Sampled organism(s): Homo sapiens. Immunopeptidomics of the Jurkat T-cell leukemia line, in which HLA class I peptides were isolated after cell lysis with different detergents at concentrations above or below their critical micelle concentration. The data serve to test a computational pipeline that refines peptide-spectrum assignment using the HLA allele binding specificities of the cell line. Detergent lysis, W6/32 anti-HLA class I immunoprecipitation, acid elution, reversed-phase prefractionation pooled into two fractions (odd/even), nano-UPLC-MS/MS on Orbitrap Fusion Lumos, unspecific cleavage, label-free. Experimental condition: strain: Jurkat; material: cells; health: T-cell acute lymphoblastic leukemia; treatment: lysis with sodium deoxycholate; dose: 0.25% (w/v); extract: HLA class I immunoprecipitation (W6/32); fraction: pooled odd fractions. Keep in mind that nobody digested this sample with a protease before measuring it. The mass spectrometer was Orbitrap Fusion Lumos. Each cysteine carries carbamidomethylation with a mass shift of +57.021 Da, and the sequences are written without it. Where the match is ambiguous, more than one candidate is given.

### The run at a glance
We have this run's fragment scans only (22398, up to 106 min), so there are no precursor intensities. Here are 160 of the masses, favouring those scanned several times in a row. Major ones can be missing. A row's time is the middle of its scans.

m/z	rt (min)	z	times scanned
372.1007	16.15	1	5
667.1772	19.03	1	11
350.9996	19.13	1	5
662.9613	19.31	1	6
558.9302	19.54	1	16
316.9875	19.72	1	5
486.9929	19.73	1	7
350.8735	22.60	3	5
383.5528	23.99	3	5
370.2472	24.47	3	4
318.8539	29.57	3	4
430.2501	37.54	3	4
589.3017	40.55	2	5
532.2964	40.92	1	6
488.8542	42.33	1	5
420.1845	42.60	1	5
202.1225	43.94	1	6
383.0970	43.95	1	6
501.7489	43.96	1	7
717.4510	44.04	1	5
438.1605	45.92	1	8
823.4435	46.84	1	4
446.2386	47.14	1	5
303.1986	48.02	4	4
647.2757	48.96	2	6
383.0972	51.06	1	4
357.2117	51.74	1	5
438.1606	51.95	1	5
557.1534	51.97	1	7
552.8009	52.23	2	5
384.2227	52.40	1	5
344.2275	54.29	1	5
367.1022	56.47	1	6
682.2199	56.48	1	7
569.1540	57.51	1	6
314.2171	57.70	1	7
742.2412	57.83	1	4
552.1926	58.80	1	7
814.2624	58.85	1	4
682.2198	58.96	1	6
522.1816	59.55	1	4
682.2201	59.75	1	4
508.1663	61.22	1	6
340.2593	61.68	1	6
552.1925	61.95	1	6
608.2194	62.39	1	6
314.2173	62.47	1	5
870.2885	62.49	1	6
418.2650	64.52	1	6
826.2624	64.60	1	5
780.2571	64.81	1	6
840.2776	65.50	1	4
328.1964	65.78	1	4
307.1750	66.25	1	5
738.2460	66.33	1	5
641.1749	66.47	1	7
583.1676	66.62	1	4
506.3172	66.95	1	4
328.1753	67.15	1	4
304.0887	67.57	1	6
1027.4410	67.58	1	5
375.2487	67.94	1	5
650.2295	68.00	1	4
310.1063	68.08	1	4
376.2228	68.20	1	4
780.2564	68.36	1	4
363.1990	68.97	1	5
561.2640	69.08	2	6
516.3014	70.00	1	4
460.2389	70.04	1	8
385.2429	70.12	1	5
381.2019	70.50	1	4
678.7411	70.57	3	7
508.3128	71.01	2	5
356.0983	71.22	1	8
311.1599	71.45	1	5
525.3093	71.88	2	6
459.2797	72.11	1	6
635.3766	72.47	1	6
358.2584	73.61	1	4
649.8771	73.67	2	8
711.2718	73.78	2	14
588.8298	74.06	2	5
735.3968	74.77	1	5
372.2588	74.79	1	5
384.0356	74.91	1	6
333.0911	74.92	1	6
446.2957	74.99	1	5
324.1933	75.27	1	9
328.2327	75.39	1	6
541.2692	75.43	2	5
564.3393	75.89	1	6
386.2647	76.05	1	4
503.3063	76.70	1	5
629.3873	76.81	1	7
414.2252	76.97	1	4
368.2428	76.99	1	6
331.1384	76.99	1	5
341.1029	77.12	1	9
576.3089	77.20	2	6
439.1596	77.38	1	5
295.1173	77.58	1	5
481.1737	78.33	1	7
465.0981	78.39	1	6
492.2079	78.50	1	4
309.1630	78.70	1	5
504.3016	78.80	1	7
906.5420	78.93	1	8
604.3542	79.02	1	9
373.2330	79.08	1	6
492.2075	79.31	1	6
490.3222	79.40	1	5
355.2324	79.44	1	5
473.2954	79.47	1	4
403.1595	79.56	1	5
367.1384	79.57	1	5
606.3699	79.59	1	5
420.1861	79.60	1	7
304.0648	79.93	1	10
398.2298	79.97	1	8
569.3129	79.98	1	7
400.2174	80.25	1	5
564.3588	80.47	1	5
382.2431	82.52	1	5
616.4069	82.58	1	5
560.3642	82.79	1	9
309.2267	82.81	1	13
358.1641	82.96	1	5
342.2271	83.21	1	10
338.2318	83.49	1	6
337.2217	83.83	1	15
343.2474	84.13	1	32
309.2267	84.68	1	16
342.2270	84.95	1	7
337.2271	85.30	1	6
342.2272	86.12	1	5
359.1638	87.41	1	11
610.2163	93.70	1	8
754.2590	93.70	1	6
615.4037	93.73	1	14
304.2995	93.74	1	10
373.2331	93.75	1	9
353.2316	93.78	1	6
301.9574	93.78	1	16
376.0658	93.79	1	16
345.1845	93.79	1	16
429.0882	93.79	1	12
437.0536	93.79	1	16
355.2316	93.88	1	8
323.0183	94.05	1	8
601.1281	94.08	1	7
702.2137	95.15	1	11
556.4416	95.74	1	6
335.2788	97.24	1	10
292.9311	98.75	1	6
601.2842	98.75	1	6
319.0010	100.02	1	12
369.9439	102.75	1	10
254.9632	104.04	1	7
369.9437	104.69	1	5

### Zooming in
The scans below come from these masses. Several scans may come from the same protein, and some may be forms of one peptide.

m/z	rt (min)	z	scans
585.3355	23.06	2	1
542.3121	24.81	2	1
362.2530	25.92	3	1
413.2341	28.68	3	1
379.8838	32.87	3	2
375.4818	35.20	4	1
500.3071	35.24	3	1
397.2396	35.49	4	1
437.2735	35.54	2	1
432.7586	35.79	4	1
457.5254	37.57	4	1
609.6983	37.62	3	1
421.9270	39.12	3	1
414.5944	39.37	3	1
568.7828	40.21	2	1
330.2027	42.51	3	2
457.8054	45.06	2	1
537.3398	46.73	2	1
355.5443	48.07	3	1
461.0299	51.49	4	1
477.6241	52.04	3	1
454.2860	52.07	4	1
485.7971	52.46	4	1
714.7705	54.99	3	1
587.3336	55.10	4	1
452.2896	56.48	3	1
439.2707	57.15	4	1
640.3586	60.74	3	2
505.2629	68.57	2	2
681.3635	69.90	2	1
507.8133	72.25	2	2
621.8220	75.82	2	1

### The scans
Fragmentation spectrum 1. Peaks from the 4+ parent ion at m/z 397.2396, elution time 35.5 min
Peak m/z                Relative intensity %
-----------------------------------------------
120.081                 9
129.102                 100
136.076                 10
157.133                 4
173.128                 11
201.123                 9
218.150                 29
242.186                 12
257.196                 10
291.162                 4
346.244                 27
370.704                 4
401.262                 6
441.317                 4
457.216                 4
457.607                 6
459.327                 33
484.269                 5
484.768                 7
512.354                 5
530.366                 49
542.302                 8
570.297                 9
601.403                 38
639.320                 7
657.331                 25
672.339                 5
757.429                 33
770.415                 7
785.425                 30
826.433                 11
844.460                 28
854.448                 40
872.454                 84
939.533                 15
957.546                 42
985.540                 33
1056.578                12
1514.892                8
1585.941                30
Interpreted peaks:
218.150	y2 +KA
346.244	y3 +K
459.327	y4 +L
530.366	y5 +A
601.403	y6 +A
401.262	y8 2+ +SL
457.607	y13 3+
672.339	b6
785.425	b7 +L
872.454	b8 +S
985.540	b9 +L
1056.578	b10 +A
201.123	y2-NH3
441.317	y4-H2O
854.448	b8-H2O
484.269	b9-H2O 2+
757.429	a7
844.460	a8
957.546	a9
1585.941	precursor
242.186	int(LK)
257.196	int(KK)
457.216	int(ERNG)
Interpretation: SKERNGLSLAALKKA, secure
From: Histone H1.5 (H1-5, P16401)

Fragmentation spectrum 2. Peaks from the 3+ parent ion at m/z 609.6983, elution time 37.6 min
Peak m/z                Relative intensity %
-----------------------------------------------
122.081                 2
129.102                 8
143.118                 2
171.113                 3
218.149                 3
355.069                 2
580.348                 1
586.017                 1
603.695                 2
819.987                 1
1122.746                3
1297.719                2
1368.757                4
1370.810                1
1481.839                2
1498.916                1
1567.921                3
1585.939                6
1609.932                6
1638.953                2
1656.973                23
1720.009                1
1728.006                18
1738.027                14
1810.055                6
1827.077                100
Interpreted peaks:
218.149	y2 +KA
1370.810	y13
1498.916	y14 +K
1585.939	y15 +S
1656.973	y16 +A
1728.006	y17 +A
171.113	b2 +VA
1297.719	b13
1368.757	b14 +A
1481.839	b15 +L
1609.932	b16 +K
1738.027	b17 +K
1567.921	y15-H2O
1638.953	y16-H2O
819.987	y16-H2O 2+
1720.009	b17-H2O
143.118	a2
603.695	precursor-H2O 3+
1827.077	precursor
Interpretation: VAASKERNGLSLAALKKA, secure
From: Histone H1.5 (H1-5, P16401)

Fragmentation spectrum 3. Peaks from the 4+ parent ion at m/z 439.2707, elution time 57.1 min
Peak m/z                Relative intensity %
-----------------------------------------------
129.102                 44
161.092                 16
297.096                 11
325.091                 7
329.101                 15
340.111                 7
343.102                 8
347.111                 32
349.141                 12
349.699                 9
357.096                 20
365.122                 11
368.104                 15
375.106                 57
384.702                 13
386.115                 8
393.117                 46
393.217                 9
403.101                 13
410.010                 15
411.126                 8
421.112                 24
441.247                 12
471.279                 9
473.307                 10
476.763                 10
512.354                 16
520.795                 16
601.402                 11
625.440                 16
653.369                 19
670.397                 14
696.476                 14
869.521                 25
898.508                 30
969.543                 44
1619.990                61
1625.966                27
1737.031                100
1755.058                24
Interpreted peaks:
161.092	y2 +AA
473.307	y5 +KAL
601.402	y6 +K
1625.966	y16
349.699	b6 2+
393.217	b7 2+ +S
898.508	b8 +L
969.543	b9 +A
520.795	b10 2+ +A
384.702	b7-NH3 2+
441.247	b8-NH3 2+
476.763	b9-NH3 2+
Interpretation: KERNGLSLAALKKALAA, secure
From: Histone H1.5 (H1-5, P16401)

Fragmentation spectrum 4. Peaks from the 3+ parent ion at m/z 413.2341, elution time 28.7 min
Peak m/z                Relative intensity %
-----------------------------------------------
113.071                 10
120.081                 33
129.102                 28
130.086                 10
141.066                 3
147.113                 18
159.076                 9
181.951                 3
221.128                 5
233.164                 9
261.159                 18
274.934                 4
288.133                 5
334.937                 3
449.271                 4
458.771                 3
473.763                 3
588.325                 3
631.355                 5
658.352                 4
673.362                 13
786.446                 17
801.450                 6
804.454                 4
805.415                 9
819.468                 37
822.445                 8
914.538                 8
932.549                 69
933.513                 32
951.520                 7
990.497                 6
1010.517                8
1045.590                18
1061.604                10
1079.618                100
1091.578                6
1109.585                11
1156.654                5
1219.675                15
Interpreted peaks:
147.113	y1 +K
449.271	y4 +SSK
819.468	y7 +VRD
932.549	y8 +L
1079.618	y9 +F
159.076	b2 +GT
1091.578	b10
129.102	y1-H2O
130.086	y1-NH3
801.450	y7-H2O
914.538	y8-H2O
1061.604	y9-H2O
141.066	b2-H2O
288.133	b3-H2O
233.164	int(FL-CO)
261.159	int(FL)
120.081	imm F
Interpretation: GTFLVRDSSKK, secure
From: Lymphocyte cytosolic protein 2 (LCP2, Q13094)

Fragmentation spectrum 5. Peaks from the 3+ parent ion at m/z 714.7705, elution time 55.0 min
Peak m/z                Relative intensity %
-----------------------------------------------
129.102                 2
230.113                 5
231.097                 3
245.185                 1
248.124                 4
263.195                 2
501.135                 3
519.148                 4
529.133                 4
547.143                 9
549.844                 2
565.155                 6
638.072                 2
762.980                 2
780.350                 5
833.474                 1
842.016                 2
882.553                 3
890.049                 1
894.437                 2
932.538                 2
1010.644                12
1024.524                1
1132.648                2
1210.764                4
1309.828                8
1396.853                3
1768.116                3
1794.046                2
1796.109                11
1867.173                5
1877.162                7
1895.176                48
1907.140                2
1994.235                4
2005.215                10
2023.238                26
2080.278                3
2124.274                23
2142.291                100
Interpreted peaks:
248.124	y2 +QT
833.474	y8
932.538	y9 +V
1132.648	y11 +SL
882.553	b8
1010.644	b9 +K
1210.764	b11 +SL
1309.828	b12 +V
1396.853	b13 +S
762.980	b14 2+ +K
842.016	b16 2+ +GT
1796.109	b17 +L
1895.176	b18 +V
2023.238	b19 +Q
230.113	y2-H2O
231.097	y2-NH3
890.049	b17-NH3 2+
1877.162	b18-H2O
2005.215	b19-H2O
1768.116	a17
1867.173	a18
2142.291	precursor
Interpretation: NSRIKLGLKSLVSKGTLVQT, uncertain / NSRIKLGIKSLVSKGTLVQT, uncertain
These differ only by I and L, which have the same mass.
From: Histone H1.5 (H1-5, P16401) (or a close relative)

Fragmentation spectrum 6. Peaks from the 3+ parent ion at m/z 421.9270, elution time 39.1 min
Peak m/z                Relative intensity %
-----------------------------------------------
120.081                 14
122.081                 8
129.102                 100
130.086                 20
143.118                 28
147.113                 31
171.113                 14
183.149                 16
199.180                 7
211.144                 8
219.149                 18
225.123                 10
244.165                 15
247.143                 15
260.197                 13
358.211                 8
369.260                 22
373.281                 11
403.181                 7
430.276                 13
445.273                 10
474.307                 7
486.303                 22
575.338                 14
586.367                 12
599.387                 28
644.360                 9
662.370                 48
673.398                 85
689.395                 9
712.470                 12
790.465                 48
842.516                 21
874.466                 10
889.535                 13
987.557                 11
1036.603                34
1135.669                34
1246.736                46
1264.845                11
Interpreted peaks:
147.113	y1 +K
260.197	y2 +L
373.281	y3 +L
575.338	y5 +SD
662.370	y6 +S
790.465	y7 +K
889.535	y8 +V
445.273	y8 2+
1036.603	y9 +F
1135.669	y10 +V
474.307	b4
129.102	y1-H2O
130.086	y1-NH3
644.360	y6-H2O
211.144	b2-NH3
358.211	b3-NH3
874.466	b8-NH3
987.557	b9-NH3
403.181	int(SSDL)
120.081	imm F
Interpretation: KVFVKSSDLLK, secure
From: Zinc finger protein 324A (ZNF324, O75467) (or a close relative)

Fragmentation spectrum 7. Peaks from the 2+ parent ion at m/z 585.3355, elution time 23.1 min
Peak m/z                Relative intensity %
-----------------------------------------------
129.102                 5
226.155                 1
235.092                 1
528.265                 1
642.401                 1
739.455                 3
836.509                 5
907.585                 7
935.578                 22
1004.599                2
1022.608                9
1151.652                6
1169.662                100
Interpreted peaks:
235.092	y2 +SE
528.265	y5 +PPV
642.401	b6
739.455	b7 +P
836.509	b8 +P
935.578	b9 +V
1022.608	b10 +S
1004.599	b10-H2O
907.585	a9
1169.662	precursor
Interpretation: KRKATGPPVSE, secure
From: Histone H1.5 (H1-5, P16401)

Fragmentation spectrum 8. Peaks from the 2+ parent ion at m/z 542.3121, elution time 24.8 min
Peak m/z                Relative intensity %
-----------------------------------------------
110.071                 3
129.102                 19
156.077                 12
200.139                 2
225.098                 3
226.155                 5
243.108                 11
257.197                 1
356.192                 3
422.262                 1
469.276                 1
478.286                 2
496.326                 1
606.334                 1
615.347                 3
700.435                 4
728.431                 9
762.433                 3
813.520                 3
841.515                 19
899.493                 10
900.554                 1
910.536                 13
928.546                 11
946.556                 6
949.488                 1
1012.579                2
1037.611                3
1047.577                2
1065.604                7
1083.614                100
Interpreted peaks:
156.077	y1 +H
243.108	y2 +S
356.192	y3 +L
469.276	y4 +I
606.334	y5 +H
762.433	y6 +R
899.493	y7 +H
1012.579	y8 +L
478.286	b4
615.347	b5 +H
728.431	b6 +I
841.515	b7 +L
928.546	b8 +S
225.098	y2-H2O
910.536	b8-H2O
700.435	a6
813.520	a7
900.554	a8
1083.614	precursor
110.071	imm H
Interpretation: ALHRHILSH, secure
From: Zinc finger protein 670 (ZNF670, Q9BS34)

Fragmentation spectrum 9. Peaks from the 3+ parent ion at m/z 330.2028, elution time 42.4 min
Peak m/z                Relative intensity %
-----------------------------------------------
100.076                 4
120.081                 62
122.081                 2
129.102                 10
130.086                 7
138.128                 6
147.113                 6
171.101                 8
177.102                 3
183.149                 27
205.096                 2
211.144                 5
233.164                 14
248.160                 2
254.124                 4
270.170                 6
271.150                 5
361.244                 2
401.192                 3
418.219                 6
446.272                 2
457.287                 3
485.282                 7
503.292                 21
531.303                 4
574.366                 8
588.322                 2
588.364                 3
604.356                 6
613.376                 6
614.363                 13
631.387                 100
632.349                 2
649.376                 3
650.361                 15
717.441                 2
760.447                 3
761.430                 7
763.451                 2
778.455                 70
Interpreted peaks:
147.113	y1 +K
248.160	y2 +T
361.244	y3 +L
574.366	y5 +GR
631.387	y6 +G
778.455	y7 +F
446.272	y8 2+ +L
211.144	b2 +PL
129.102	y1-H2O
130.086	y1-NH3
613.376	y6-H2O
614.363	y6-NH3
760.447	y7-H2O
761.430	y7-NH3
183.149	a2
177.102	int(FG-CO)
205.096	int(FG)
271.150	int(GGR)
418.219	int(FGGR)
120.081	imm F
Interpretation: PLFGGRLTK, secure
From: ATP-binding cassette sub-family D member 3 (ABCD3, P28288)

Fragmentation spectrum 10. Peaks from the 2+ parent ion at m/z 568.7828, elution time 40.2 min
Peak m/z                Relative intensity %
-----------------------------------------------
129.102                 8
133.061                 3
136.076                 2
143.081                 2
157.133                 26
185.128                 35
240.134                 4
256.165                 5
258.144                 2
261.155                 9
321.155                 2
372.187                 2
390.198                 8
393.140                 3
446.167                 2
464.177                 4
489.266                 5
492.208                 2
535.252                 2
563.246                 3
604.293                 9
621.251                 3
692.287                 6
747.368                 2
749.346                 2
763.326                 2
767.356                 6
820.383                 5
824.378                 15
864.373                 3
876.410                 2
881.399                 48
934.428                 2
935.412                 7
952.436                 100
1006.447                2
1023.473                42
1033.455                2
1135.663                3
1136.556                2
Interpreted peaks:
133.061	y1 +N
261.155	y2 +K
390.198	y3 +E
489.266	y4 +V
604.293	y5 +D
767.356	y6 +Y
824.378	y7 +G
881.399	y8 +G
952.436	y9 +A
1023.473	y10 +A
185.128	b2 +LA
256.165	b3 +A
747.368	b8
876.410	b9 +E
372.187	y3-H2O
749.346	y6-H2O
864.373	y8-NH3
934.428	y9-H2O
935.412	y9-NH3
1006.447	y10-NH3
157.133	a2
1136.556	precursor
143.081	int(AA)
240.134	int(EK-H2O)
258.144	int(EK)
393.140	int(GGYD)
136.076	imm Y
Interpretation: LAAGGYDVEKN, secure
From: Histone H1.5 (H1-5, P16401)

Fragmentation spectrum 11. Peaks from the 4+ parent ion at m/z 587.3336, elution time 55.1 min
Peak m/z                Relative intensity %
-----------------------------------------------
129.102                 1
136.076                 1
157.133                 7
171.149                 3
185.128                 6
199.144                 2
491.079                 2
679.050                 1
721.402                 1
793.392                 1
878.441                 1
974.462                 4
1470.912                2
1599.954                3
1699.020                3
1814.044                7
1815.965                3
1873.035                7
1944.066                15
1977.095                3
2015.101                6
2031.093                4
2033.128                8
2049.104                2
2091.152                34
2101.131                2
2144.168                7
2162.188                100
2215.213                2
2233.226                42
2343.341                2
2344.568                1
Against scan 10, the neutral mass is about 1209.75 Da heavier. The peaks in common include that scan's b2. Shifted by that mass: that scan's y2 to 1470.912 (y13 here), y3 to 1599.954 (y14 here), y4 to 1699.020 (y15 here), y5 to 1814.044 (y16 here), y6 to 1977.095 (y17 here).
Interpreted peaks:
1470.912	y13
1599.954	y14 +E
1699.020	y15 +V
1814.044	y16 +D
1977.095	y17 +Y
2091.152	y19 +GG
2162.188	y20 +A
721.402	y20 3+
2233.226	y21 +A
185.128	b2 +LA
2215.213	b21
2144.168	y20-H2O
157.133	a2
136.076	imm Y
Interpretation: LAAGGYDVEKNNSRIKLGLKSL, probable
From: Histone H1.5 (H1-5, P16401)

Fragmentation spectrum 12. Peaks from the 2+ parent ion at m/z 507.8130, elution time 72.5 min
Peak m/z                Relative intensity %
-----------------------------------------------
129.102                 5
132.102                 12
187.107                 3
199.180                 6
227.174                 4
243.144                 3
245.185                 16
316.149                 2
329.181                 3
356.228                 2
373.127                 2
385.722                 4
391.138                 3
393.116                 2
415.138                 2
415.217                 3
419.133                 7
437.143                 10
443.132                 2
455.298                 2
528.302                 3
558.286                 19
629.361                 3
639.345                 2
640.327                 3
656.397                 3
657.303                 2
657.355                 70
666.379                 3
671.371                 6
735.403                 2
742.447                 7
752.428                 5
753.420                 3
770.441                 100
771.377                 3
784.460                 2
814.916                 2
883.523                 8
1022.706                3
Interpreted peaks:
132.102	y1 +L
245.185	y2 +I
243.144	b2 +NK
558.286	b5 +TDV
657.355	b6 +V
329.181	b6 2+
770.441	b7 +L
385.722	b7 2+
883.523	b8 +I
227.174	y2-H2O
639.345	b6-H2O
640.327	b6-NH3
752.428	b7-H2O
629.361	a6
742.447	a7
316.149	int(TDV)
415.217	int(TDVV)
Interpretation: NKTDVVLIL, probable
From: Death-associated protein kinase 3 (DAPK3, O43293)

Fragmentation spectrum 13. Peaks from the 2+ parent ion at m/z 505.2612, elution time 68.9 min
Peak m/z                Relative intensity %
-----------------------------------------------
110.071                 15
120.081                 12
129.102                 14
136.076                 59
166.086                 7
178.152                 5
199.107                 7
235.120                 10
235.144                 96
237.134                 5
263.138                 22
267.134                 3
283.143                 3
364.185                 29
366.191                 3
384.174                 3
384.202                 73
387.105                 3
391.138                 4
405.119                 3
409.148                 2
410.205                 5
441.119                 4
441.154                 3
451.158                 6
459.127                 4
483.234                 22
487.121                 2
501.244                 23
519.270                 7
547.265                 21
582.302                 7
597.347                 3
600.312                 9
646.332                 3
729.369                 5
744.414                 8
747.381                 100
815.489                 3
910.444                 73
Interpreted peaks:
166.086	y1 +F
267.134	y2 +T
364.185	y3 +P
501.244	y4 +H
600.312	y5 +V
747.381	y6 +F
910.444	y7 +Y
263.138	b2 +VY
410.205	b3 +F
646.332	b5 +VH
483.234	y4-H2O
582.302	y5-H2O
729.369	y6-H2O
235.144	a2
199.107	int(PT)
235.120	int(HP)
237.134	int(VH)
384.202	int(FVH)
547.265	int(YFVH)
110.071	imm H
120.081	imm F
136.076	imm Y
Interpretation: VYFVHPTF, secure
From: Ganglioside-induced differentiation-associated protein 2 (GDAP2, Q9NXN4)

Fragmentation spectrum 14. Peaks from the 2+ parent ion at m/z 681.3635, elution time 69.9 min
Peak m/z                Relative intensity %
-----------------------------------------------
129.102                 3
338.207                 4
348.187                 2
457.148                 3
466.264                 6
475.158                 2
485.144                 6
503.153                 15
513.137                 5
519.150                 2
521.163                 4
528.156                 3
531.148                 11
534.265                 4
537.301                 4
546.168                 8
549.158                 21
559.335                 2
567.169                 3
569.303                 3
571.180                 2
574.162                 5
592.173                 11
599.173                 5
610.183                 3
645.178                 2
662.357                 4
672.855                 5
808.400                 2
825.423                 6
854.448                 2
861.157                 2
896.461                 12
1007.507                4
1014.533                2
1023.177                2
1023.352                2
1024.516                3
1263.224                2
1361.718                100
Interpreted peaks:
348.187	y3 +SNK
534.265	y4 +W
662.357	y5 +K
825.423	y6 +Y
896.461	y7 +A
1024.516	y8 +Q
569.303	y9 2+ +L
338.207	b3 +[Gln->pyro-Glu]-QLL
466.264	b4 +Q
537.301	b5 +A
1014.533	b8 +YKW
129.102	y1-H2O
808.400	y6-NH3
672.855	precursor-NH3 2+
1361.718	precursor
Interpretation: [Gln->pyro-Glu]-QLLQAYKWSNK, secure
From: Mediator of RNA polymerase II transcription subunit 27 (MED27, Q6P2C8)

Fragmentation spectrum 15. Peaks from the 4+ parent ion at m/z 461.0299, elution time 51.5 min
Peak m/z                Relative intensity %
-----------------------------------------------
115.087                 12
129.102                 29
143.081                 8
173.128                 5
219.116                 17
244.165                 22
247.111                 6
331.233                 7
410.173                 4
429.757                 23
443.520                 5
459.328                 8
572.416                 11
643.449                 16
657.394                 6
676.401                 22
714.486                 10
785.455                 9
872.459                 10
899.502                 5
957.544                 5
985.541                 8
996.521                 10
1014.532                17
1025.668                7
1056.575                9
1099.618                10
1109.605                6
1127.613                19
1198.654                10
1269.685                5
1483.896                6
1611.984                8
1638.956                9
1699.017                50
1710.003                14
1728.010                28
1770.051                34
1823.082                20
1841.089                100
Interpreted peaks:
331.233	y3 +KAL
459.328	y4 +K
572.416	y5 +L
643.449	y6 +A
714.486	y7 +A
1483.896	y14
1611.984	y15 +K
1699.017	y16 +S
1770.051	y17 +A
143.081	b2 +AA
1014.532	b10
1127.613	b11 +L
1198.654	b12 +A
1269.685	b13 +A
1638.956	b16 +LKK
1710.003	b17 +A
996.521	b10-H2O
1109.605	b11-H2O
115.087	a2
1099.618	a11
1841.089	precursor
Interpretation: AASKERNGLSLAALKKAL, secure
From: Histone H1.5 (H1-5, P16401)

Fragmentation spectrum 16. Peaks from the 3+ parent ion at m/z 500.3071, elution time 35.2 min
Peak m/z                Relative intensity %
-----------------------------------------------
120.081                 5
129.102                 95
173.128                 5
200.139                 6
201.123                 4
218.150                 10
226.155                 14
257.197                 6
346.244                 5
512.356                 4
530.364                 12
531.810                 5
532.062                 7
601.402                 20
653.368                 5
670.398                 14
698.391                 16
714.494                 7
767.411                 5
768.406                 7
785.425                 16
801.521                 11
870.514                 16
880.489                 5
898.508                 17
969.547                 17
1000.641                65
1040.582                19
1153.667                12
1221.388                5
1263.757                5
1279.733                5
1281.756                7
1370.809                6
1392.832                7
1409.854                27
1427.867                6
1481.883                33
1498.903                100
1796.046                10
Against scan 1, the neutral mass is about 87.03 Da lighter. Shared peaks include that scan's y2, y3, y5 and y6. Shifted by that mass: that scan's b7 to 698.391 (b6 here), b8 to 785.425 (b7 here), b9 to 898.508 (b8 here), b10 to 969.547 (b9 here).
Interpreted peaks:
218.150	y2 +KA
346.244	y3 +K
530.364	y5 +AL
601.402	y6 +A
801.521	y8 +SL
1370.809	y13
698.391	b6
785.425	b7 +S
898.508	b8 +L
969.547	b9 +A
1040.582	b10 +A
1153.667	b11 +L
1281.756	b12 +K
1409.854	b13 +K
200.139	y2-H2O
201.123	y2-NH3
767.411	b7-H2O
768.406	b7-NH3
1263.757	b12-H2O
1392.832	b13-NH3
670.398	a6
870.514	a8
1498.903	precursor
Interpretation: KERNGLSLAALKKA, secure
From: Histone H1.5 (H1-5, P16401)

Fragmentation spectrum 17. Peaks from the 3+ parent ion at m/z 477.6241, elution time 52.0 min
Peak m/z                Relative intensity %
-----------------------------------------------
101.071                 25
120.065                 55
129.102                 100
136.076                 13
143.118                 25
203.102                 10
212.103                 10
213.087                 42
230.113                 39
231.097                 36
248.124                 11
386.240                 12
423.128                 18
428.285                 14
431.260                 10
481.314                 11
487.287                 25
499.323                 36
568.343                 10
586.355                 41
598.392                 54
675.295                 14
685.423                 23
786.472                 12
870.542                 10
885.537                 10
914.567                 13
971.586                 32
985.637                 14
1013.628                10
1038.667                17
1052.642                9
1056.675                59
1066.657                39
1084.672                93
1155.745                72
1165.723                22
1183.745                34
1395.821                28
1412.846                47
Interpreted peaks:
120.065	y1 +T
248.124	y2 +Q
386.240	b4
499.323	b5 +L
598.392	b6 +V
685.423	b7 +S
870.542	b9 +KG
971.586	b10 +T
1084.672	b11 +L
1183.745	b12 +V
230.113	y2-H2O
231.097	y2-NH3
481.314	b5-H2O
1066.657	b11-H2O
1165.723	b12-H2O
143.118	a2
1056.675	a11
1155.745	a12
428.285	int(KSLV)
101.071	imm Q
Interpretation: GLKSLVSKGTLVQT, uncertain / GIKSLVSKGTLVQT, uncertain
These differ only by I and L, which have the same mass.
From: Histone H1.5 (H1-5, P16401) (or a close relative)

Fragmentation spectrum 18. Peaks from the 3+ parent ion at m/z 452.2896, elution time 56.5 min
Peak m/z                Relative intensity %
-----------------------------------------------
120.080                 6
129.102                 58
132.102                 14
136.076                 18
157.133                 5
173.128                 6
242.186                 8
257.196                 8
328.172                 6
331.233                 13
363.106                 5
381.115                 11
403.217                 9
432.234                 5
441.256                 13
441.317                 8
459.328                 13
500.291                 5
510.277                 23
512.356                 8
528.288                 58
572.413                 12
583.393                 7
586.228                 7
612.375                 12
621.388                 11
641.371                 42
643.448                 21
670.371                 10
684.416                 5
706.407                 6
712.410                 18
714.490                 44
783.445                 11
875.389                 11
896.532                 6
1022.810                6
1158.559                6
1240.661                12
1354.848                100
Relative to scan 15, the neutral mass is about 486.24 Da lighter. Shared peaks include scan 15's y3, y4, y5, y6 and y7. Moved by the same mass: that scan's b10 to 528.288 (b5 here), b11 to 641.371 (b6 here), b12 to 712.410 (b7 here), b13 to 783.445 (b8 here).
Interpreted peaks:
132.102	y1 +L
331.233	y3 +KA
459.328	y4 +K
572.413	y5 +L
643.448	y6 +A
714.490	y7 +A
328.172	b3 +RNG
441.256	b4 +L
528.288	b5 +S
641.371	b6 +L
712.410	b7 +A
783.445	b8 +A
896.532	b9 +L
441.317	y4-H2O
510.277	b5-H2O
500.291	a5
684.416	a7
1354.848	precursor
242.186	int(LK)
257.196	int(KK)
Interpretation: RNGLSLAALKKAL, secure
From: Histone H1.5 (H1-5, P16401)

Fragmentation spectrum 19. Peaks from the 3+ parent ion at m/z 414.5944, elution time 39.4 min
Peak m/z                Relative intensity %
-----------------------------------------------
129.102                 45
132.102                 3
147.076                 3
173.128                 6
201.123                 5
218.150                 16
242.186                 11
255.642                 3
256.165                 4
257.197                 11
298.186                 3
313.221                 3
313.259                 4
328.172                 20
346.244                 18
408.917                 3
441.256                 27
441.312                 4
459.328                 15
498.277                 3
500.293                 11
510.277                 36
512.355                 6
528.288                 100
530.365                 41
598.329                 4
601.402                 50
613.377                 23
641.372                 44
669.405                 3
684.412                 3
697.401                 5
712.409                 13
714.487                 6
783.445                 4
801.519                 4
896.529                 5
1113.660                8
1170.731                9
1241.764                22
Relative to scan 18, the neutral mass is about 113.09 Da lighter. The peaks in common include that scan's b3, b4, b5, b6, b7, b8 and b9. Shifted by that mass: scan 18's y3 to 218.150 (y2 here), y4 to 346.244 (y3 here), y5 to 459.328 (y4 here), y6 to 530.365 (y5 here), y7 to 601.402 (y6 here).
Interpreted peaks:
218.150	y2 +KA
346.244	y3 +K
459.328	y4 +L
530.365	y5 +A
601.402	y6 +A
714.487	y7 +L
801.519	y8 +S
328.172	b3 +RNG
441.256	b4 +L
528.288	b5 +S
641.372	b6 +L
712.409	b7 +A
783.445	b8 +A
896.529	b9 +L
201.123	y2-NH3
510.277	b5-H2O
255.642	b5-H2O 2+
500.293	a5
613.377	a6
684.412	a7
408.917	precursor-NH3 3+
1241.764	precursor
242.186	int(LK)
256.165	int(LAA)
257.197	int(KK)
313.221	int(ALK)
Interpretation: RNGLSLAALKKA, secure
From: Histone H1.5 (H1-5, P16401)

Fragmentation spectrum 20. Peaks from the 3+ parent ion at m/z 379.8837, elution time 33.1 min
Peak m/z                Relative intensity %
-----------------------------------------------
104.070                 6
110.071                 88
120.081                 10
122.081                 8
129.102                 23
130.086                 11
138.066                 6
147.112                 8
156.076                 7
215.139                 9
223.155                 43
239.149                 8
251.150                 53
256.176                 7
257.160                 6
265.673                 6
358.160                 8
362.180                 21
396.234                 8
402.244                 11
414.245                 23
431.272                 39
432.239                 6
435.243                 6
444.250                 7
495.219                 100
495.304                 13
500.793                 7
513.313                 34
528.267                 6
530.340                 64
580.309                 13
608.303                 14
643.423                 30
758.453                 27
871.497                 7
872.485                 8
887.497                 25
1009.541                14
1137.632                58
Interpreted peaks:
147.112	y1 +K
431.272	y3 +RQ
530.340	y4 +V
265.673	y4 2+
643.423	y5 +I
758.453	y6 +D
887.497	y7 +E
444.250	y7 2+
500.793	y8 2+ +L
251.150	b2 +HL
495.219	b4 +ED
608.303	b5 +I
432.239	b7 2+ +VR
129.102	y1-H2O
130.086	y1-NH3
414.245	y3-NH3
513.313	y4-NH3
257.160	y4-NH3 2+
435.243	y7-H2O 2+
362.180	b3-H2O
223.155	a2
580.309	a5
1137.632	precursor
256.176	int(VR)
358.160	int(LED)
110.071	imm H
Interpretation: HLEDIVRQK, secure
From: E3 ubiquitin-protein ligase TRIP12 (TRIP12, Q14669)

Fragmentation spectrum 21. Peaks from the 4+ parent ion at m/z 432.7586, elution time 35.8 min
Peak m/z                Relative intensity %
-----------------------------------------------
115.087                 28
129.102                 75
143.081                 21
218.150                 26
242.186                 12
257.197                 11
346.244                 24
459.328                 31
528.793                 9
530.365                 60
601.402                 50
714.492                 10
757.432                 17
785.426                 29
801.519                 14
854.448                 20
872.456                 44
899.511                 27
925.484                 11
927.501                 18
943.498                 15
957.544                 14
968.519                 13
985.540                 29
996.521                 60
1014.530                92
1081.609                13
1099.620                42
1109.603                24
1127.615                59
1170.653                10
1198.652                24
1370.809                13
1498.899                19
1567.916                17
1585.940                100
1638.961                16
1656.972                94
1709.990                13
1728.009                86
Against scan 2, the neutral mass is about 99.07 Da lighter. Shared peaks include scan 2's y2, y13, y14, y15 and y16. Moved by the same mass: scan 2's b13 to 1198.652 (b12 here), b17 to 1638.961 (b16 here).
Interpreted peaks:
218.150	y2 +KA
346.244	y3 +K
459.328	y4 +L
530.365	y5 +A
601.402	y6 +A
714.492	y7 +L
801.519	y8 +S
1370.809	y13
1498.899	y14 +K
1585.940	y15 +S
1656.972	y16 +A
143.081	b2 +AA
927.501	b9
1014.530	b10 +S
1127.615	b11 +L
1198.652	b12 +A
1638.961	b16
1567.916	y15-H2O
996.521	b10-H2O
1109.603	b11-H2O
115.087	a2
1099.620	a11
1170.653	a12
1728.009	precursor
242.186	int(LK)
257.197	int(KK)
Interpretation: AASKERNGLSLAALKKA, secure
From: Histone H1.5 (H1-5, P16401)

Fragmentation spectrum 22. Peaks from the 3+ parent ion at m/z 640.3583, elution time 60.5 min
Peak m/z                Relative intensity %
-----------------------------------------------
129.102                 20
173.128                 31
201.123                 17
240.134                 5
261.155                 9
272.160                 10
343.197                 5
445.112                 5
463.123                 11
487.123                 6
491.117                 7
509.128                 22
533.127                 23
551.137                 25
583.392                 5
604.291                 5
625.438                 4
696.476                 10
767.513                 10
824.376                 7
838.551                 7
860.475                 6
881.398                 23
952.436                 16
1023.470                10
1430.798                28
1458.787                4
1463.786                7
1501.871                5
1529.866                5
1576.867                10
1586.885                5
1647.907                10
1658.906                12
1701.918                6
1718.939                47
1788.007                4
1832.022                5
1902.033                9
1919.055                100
Compared with scan 10, this peptide measures about 782.50 Da heavier. Recurring here: that scan's y2, y5, y7, y8, y9 and y10. Moved by the same mass: that scan's b8 to 1529.866 (b16 here), b9 to 1658.906 (b17 here).
Interpreted peaks:
261.155	y2 +KN
604.291	y5 +DVE
824.376	y7 +GY
881.398	y8 +G
952.436	y9 +A
1023.470	y10 +A
1463.786	y14
1576.867	y15 +L
1647.907	y16 +A
1718.939	y17 +A
1832.022	y18 +L
201.123	b2 +SL
272.160	b3 +A
343.197	b4 +A
1430.798	b15
1529.866	b16 +V
1658.906	b17 +E
1701.918	y17-NH3
173.128	a2
1501.871	a16
1919.055	precursor
Interpretation: SLAALKKALAAGGYDVEKN, secure
From: Histone H1.5 (H1-5, P16401)

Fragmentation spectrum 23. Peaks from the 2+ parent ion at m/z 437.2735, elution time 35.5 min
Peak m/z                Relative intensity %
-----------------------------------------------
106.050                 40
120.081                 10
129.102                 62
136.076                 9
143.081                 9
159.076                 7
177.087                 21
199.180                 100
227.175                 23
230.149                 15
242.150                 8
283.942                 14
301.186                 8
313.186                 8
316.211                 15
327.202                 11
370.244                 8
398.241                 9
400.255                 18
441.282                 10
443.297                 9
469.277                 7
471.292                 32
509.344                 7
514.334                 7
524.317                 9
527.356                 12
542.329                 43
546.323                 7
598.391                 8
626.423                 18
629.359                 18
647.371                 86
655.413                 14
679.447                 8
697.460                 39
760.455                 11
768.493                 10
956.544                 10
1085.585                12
Interpreted peaks:
106.050	y1 +S
177.087	y2 +A
546.323	y6
647.371	y7 +T
760.455	y8 +I
227.175	b2 +LI
527.356	b5 +TKA
626.423	b6 +V
697.460	b7 +A
768.493	b8 +A
159.076	y2-H2O
629.359	y7-H2O
509.344	b5-H2O
679.447	b7-H2O
199.180	a2
143.081	int(AA)
230.149	int(TK)
242.150	int(AVA)
301.186	int(TKA)
313.186	int(AVAA)
370.244	int(KAVA)
400.255	int(TKAV)
Interpretation: LITKAVAAS, secure
From: Histone H1.5 (H1-5, P16401) (or a close relative)

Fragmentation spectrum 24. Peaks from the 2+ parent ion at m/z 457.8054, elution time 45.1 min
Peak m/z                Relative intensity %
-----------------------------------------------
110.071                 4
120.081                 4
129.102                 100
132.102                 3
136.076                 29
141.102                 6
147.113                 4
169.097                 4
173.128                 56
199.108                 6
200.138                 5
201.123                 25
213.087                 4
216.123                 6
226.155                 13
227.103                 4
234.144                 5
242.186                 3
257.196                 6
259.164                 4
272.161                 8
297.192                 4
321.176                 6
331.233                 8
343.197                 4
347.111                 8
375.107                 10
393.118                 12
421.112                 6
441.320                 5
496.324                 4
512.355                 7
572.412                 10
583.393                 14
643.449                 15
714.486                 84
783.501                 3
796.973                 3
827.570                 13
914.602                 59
Against scan 18, the neutral mass is about 440.25 Da lighter. Recurring here: that scan's y1, y3, y5, y6 and y7. Moved by the same mass: that scan's b6 to 201.123 (b2 here), b7 to 272.161 (b3 here), b8 to 343.197 (b4 here).
Interpreted peaks:
132.102	y1 +L
331.233	y3 +KA
572.412	y5 +LK
643.449	y6 +A
714.486	y7 +A
827.570	y8 +L
201.123	b2 +SL
272.161	b3 +A
343.197	b4 +A
783.501	b8
441.320	y4-H2O
173.128	a2
914.602	precursor
Interpretation: SLAALKKAL, secure
From: Histone H1.5 (H1-5, P16401) (or a close relative)

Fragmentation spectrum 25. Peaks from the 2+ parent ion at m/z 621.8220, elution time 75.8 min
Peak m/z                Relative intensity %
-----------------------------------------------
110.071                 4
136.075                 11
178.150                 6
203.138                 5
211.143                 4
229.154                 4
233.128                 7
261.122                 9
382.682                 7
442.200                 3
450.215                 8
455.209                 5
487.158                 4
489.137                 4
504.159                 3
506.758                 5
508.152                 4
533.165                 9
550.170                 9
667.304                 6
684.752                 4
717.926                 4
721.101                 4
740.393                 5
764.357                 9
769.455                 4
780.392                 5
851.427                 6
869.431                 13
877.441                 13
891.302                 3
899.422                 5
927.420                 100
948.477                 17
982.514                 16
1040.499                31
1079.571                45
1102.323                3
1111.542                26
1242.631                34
Interpreted peaks:
203.138	y2 +AL
740.393	y7
869.431	y8 +E
982.514	y9 +L
1079.571	y10 +P
261.122	b2 +YP
927.420	b8
1040.499	b9 +I
1111.542	b10 +A
851.427	y8-H2O
455.209	b8-H2O 2+
233.128	a2
899.422	a8
1242.631	precursor
211.143	int(PL)
110.071	imm H
136.075	imm Y
Interpretation: YPLEDATHIAL, secure
From: Ganglioside-induced differentiation-associated protein 2 (GDAP2, Q9NXN4)

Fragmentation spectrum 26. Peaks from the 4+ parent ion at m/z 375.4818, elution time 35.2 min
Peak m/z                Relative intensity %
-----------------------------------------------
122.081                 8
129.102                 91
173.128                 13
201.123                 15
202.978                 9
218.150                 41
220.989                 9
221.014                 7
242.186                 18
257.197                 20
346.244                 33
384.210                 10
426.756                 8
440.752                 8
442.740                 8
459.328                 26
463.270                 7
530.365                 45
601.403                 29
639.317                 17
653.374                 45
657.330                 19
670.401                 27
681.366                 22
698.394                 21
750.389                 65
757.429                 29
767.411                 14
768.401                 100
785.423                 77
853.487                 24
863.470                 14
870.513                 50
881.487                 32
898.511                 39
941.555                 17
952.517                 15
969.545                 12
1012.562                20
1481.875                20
Same neutral mass as scan 16, in a different charge state and at about the same time. Recurring here: that scan's b6, b7, b8, b9, y2, y3, y5 and y6.
Interpreted peaks:
218.150	y2 +KA
346.244	y3 +K
459.328	y4 +L
530.365	y5 +A
601.403	y6 +A
698.394	b6
785.423	b7 +S
898.511	b8 +L
969.545	b9 +A
201.123	y2-NH3
681.366	b6-NH3
767.411	b7-H2O
768.401	b7-NH3
384.210	b7-H2O 2+
881.487	b8-NH3
440.752	b8-H2O 2+
952.517	b9-NH3
670.401	a6
757.429	a7
870.513	a8
941.555	a9
242.186	int(LK)
257.197	int(KK)
Interpretation: KERNGLSLAALKKA, secure
From: Histone H1.5 (H1-5, P16401)

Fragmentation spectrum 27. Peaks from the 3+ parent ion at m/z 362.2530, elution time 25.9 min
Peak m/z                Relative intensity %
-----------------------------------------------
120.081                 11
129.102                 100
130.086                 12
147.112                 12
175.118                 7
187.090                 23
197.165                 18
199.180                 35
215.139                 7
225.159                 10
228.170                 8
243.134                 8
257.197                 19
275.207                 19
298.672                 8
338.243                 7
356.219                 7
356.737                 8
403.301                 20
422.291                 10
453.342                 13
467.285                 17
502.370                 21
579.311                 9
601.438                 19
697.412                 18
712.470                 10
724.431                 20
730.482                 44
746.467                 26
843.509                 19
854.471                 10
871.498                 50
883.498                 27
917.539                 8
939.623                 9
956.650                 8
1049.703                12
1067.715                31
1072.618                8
Interpreted peaks:
147.112	y1 +K
275.207	y2 +K
403.301	y3 +K
502.370	y4 +V
601.438	y5 +V
730.482	y6 +E
956.650	y8 +LI
129.102	y1-H2O
130.086	y1-NH3
257.197	y2-H2O
712.470	y6-H2O
356.737	y6-H2O 2+
939.623	y8-NH3
225.159	b2-NH3
338.243	b3-NH3
467.285	b4-NH3
356.219	int(LIE)
Interpretation: KLIEVVKKK, secure
From: DNA topoisomerase 2-beta (TOP2B, Q02880)

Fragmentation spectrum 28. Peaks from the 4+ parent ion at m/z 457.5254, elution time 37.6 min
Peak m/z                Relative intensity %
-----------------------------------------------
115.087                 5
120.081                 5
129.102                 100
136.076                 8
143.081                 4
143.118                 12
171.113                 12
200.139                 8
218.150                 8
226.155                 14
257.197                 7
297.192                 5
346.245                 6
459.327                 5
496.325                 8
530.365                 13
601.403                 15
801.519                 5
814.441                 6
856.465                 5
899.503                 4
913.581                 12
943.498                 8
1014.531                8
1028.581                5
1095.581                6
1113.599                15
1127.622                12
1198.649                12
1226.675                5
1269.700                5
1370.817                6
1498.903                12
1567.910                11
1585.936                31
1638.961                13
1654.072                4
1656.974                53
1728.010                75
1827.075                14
The same neutral mass as scan 2, in a different charge state and at about the same time. Recurring here: scan 2's b2, y2, y13, y14, y15, y16 and y17.
Interpreted peaks:
218.150	y2 +KA
346.245	y3 +K
459.327	y4 +L
530.365	y5 +A
601.403	y6 +A
801.519	y8 +SL
1370.817	y13
1498.903	y14 +K
1585.936	y15 +S
1656.974	y16 +A
1728.010	y17 +A
171.113	b2 +VA
856.465	b8
1113.599	b11 +GLS
1226.675	b12 +L
200.139	y2-H2O
1638.961	y16-H2O
1095.581	b11-H2O
143.118	a2
1827.075	precursor
115.087	int(AA-CO)
143.081	int(AA)
257.197	int(KK)
Interpretation: VAASKERNGLSLAALKKA, secure
From: Histone H1.5 (H1-5, P16401)

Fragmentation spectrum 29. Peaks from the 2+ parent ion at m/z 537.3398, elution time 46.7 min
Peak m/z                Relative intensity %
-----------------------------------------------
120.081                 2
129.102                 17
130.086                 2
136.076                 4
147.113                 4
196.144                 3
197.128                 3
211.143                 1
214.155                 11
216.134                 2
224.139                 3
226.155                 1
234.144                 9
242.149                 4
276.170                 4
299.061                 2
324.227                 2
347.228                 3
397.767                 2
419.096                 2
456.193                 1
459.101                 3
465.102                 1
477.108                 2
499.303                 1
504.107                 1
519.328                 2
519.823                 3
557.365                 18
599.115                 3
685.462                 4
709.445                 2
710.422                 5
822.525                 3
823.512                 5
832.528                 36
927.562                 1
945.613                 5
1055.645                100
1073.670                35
Interpreted peaks:
147.113	y1 +K
234.144	y2 +S
347.228	y3 +I
557.365	y5 +PI
685.462	y6 +K
832.528	y7 +F
945.613	y8 +I
242.149	b2 +QI
927.562	b8
129.102	y1-H2O
130.086	y1-NH3
216.134	y2-H2O
224.139	b2-H2O
499.303	b4-H2O
709.445	b6-H2O
710.422	b6-NH3
822.525	b7-H2O
823.512	b7-NH3
214.155	a2
1073.670	precursor
324.227	int(PII)
120.081	imm F
Interpretation: QIFKPIISK, secure
From: Histone deacetylase 2 (HDAC2, Q92769)

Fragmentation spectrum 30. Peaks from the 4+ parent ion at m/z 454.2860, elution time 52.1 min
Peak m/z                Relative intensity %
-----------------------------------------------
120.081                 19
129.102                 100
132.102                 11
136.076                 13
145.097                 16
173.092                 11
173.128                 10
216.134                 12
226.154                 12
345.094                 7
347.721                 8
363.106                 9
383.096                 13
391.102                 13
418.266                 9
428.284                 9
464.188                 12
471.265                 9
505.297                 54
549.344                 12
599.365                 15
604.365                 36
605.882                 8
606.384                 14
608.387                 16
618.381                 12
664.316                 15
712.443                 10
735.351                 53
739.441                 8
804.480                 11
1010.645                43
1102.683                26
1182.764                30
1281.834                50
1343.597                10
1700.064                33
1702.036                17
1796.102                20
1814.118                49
Interpreted peaks:
132.102	y1 +L
418.266	y4 +KGT
505.297	y5 +S
604.365	y6 +V
804.480	y8 +SL
1102.683	y11 +GLK
608.387	y12 2+ +L
1700.064	y16
471.265	b4
599.365	b5 +K
712.443	b6 +L
1010.645	b9 +GLK
549.344	b10 2+ +S
605.882	b11 2+ +L
347.721	b6-H2O 2+
1814.118	precursor
428.284	int(KSLV)
Interpretation: NSRIKLGLKSLVSKGTL, uncertain / NSRIKLGIKSLVSKGTL, uncertain
These differ only by I and L, which have the same mass.
From: Histone H1.5 (H1-5, P16401) (or a close relative)

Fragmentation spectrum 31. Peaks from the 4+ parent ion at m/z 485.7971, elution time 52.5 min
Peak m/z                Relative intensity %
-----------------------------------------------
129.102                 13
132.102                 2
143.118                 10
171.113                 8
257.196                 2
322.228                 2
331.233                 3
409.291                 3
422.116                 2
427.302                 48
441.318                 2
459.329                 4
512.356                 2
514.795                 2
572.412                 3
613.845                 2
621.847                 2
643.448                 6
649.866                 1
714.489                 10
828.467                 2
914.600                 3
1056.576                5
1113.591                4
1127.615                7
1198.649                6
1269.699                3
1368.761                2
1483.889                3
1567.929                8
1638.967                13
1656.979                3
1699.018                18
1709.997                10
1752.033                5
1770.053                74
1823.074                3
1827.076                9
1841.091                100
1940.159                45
Relative to scan 15, the neutral mass is about 99.07 Da heavier. Shared peaks include scan 15's y3, y4, y5, y6, y7, y14, y16 and y17. Shifted by that mass: that scan's b10 to 1113.591 (b11 here), b13 to 1368.761 (b14 here).
Interpreted peaks:
132.102	y1 +L
331.233	y3 +KA
459.329	y4 +K
572.412	y5 +L
643.448	y6 +A
322.228	y6 2+
714.489	y7 +A
914.600	y9 +SL
1483.889	y14
1699.018	y16 +SK
1770.053	y17 +A
1841.091	y18 +A
171.113	b2 +VA
1113.591	b11
613.845	b12 2+ +L
1368.761	b14 +AA
441.318	y4-H2O
1752.033	y17-H2O
1823.074	y18-H2O
143.118	a2
1940.159	precursor
257.196	int(KK)
Interpretation: VAASKERNGLSLAALKKAL, secure
From: Histone H1.5 (H1-5, P16401)

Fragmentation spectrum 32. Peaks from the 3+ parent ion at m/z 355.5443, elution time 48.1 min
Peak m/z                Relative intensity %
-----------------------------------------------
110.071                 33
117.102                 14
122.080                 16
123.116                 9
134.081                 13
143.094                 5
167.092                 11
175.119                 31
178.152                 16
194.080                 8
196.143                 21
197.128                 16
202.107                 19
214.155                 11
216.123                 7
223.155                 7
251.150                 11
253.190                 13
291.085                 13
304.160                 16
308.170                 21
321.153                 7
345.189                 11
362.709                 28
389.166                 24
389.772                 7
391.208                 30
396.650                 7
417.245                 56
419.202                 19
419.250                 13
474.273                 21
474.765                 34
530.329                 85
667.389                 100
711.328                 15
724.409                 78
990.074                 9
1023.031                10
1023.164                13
Interpreted peaks:
175.119	y1 +R
304.160	y2 +E
417.245	y3 +L
530.329	y4 +I
667.389	y5 +H
724.409	y6 +G
362.709	y6 2+
419.250	y7 2+ +L
474.273	y8-H2O 2+
474.765	y8-NH3 2+
223.155	int(HI-CO)
251.150	int(HI)
308.170	int(LGH)
110.071	imm H
Interpretation: VQLGHILER, secure
From: ATP-binding cassette sub-family D member 3 (ABCD3, P28288)

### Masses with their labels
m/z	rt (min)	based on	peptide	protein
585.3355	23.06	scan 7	KRKATGPPVSE	H1-5
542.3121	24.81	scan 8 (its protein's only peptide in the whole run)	ALHRHILSH	ZNF670 (rests on one peptide)
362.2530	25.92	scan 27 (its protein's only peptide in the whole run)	KLIEVVKKK	TOP2B (rests on one peptide)
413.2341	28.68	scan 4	GTFLVRDSSKK	LCP2
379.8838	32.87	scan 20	HLEDIVRQK	TRIP12
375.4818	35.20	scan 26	KERNGLSLAALKKA	H1-5
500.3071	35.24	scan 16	KERNGLSLAALKKA	H1-5
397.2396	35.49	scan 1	SKERNGLSLAALKKA	H1-5
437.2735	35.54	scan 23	LITKAVAAS	H1-5 (or a close relative)
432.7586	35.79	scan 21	AASKERNGLSLAALKKA	H1-5
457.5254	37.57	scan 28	VAASKERNGLSLAALKKA	H1-5
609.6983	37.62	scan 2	VAASKERNGLSLAALKKA	H1-5
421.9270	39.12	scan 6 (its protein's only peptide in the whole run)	KVFVKSSDLLK	ZNF324 (or a close relative) (rests on one peptide)
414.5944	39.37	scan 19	RNGLSLAALKKA	H1-5
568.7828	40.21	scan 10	LAAGGYDVEKN	H1-5
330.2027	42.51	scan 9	PLFGGRLTK	ABCD3
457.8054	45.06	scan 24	SLAALKKAL	H1-5 (or a close relative)
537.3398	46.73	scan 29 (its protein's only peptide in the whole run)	QIFKPIISK	HDAC2 (rests on one peptide)
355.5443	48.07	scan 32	VQLGHILER	ABCD3
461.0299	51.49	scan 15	AASKERNGLSLAALKKAL	H1-5
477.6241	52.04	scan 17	GLKSLVSKGTLVQT (I or L uncertain)	H1-5 (or a close relative)
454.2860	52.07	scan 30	NSRIKLGLKSLVSKGTL (I or L uncertain)	H1-5 (or a close relative)
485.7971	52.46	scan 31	VAASKERNGLSLAALKKAL	H1-5
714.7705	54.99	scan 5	NSRIKLGLKSLVSKGTLVQT (I or L uncertain)	H1-5 (or a close relative)
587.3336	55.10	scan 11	LAAGGYDVEKNNSRIKLGLKSL	H1-5
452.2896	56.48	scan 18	RNGLSLAALKKAL	H1-5
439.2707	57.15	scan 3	KERNGLSLAALKKALAA	H1-5
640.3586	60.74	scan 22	SLAALKKALAAGGYDVEKN	H1-5
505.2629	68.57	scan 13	VYFVHPTF	GDAP2
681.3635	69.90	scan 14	[Gln->pyro-Glu]-QLLQAYKWSNK	MED27
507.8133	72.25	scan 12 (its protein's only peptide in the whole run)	NKTDVVLIL	DAPK3 (rests on one peptide)
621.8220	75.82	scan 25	YPLEDATHIAL	GDAP2

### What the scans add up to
- Scans 1, 2, 3, 5, 7, 10, 11, 15, 16, 17, 18, 19, 21, 22, 23, 24, 26, 28, 30 and 31: 18 peptides of Histone H1.5 (H1-5, P16401). These scans cover residues 35-99 of its 226 residues. 5 of the peptides could also come from a close relative.
- Scans 9 and 32: 2 peptides of ATP-binding cassette sub-family D member 3 (ABCD3, P28288). These scans cover residues 491-499 and 549-557 of its 659 residues.
- Scans 13 and 25: 2 peptides of Ganglioside-induced differentiation-associated protein 2 (GDAP2, Q9NXN4). These scans cover residues 176-186 and 424-431 of its 497 residues.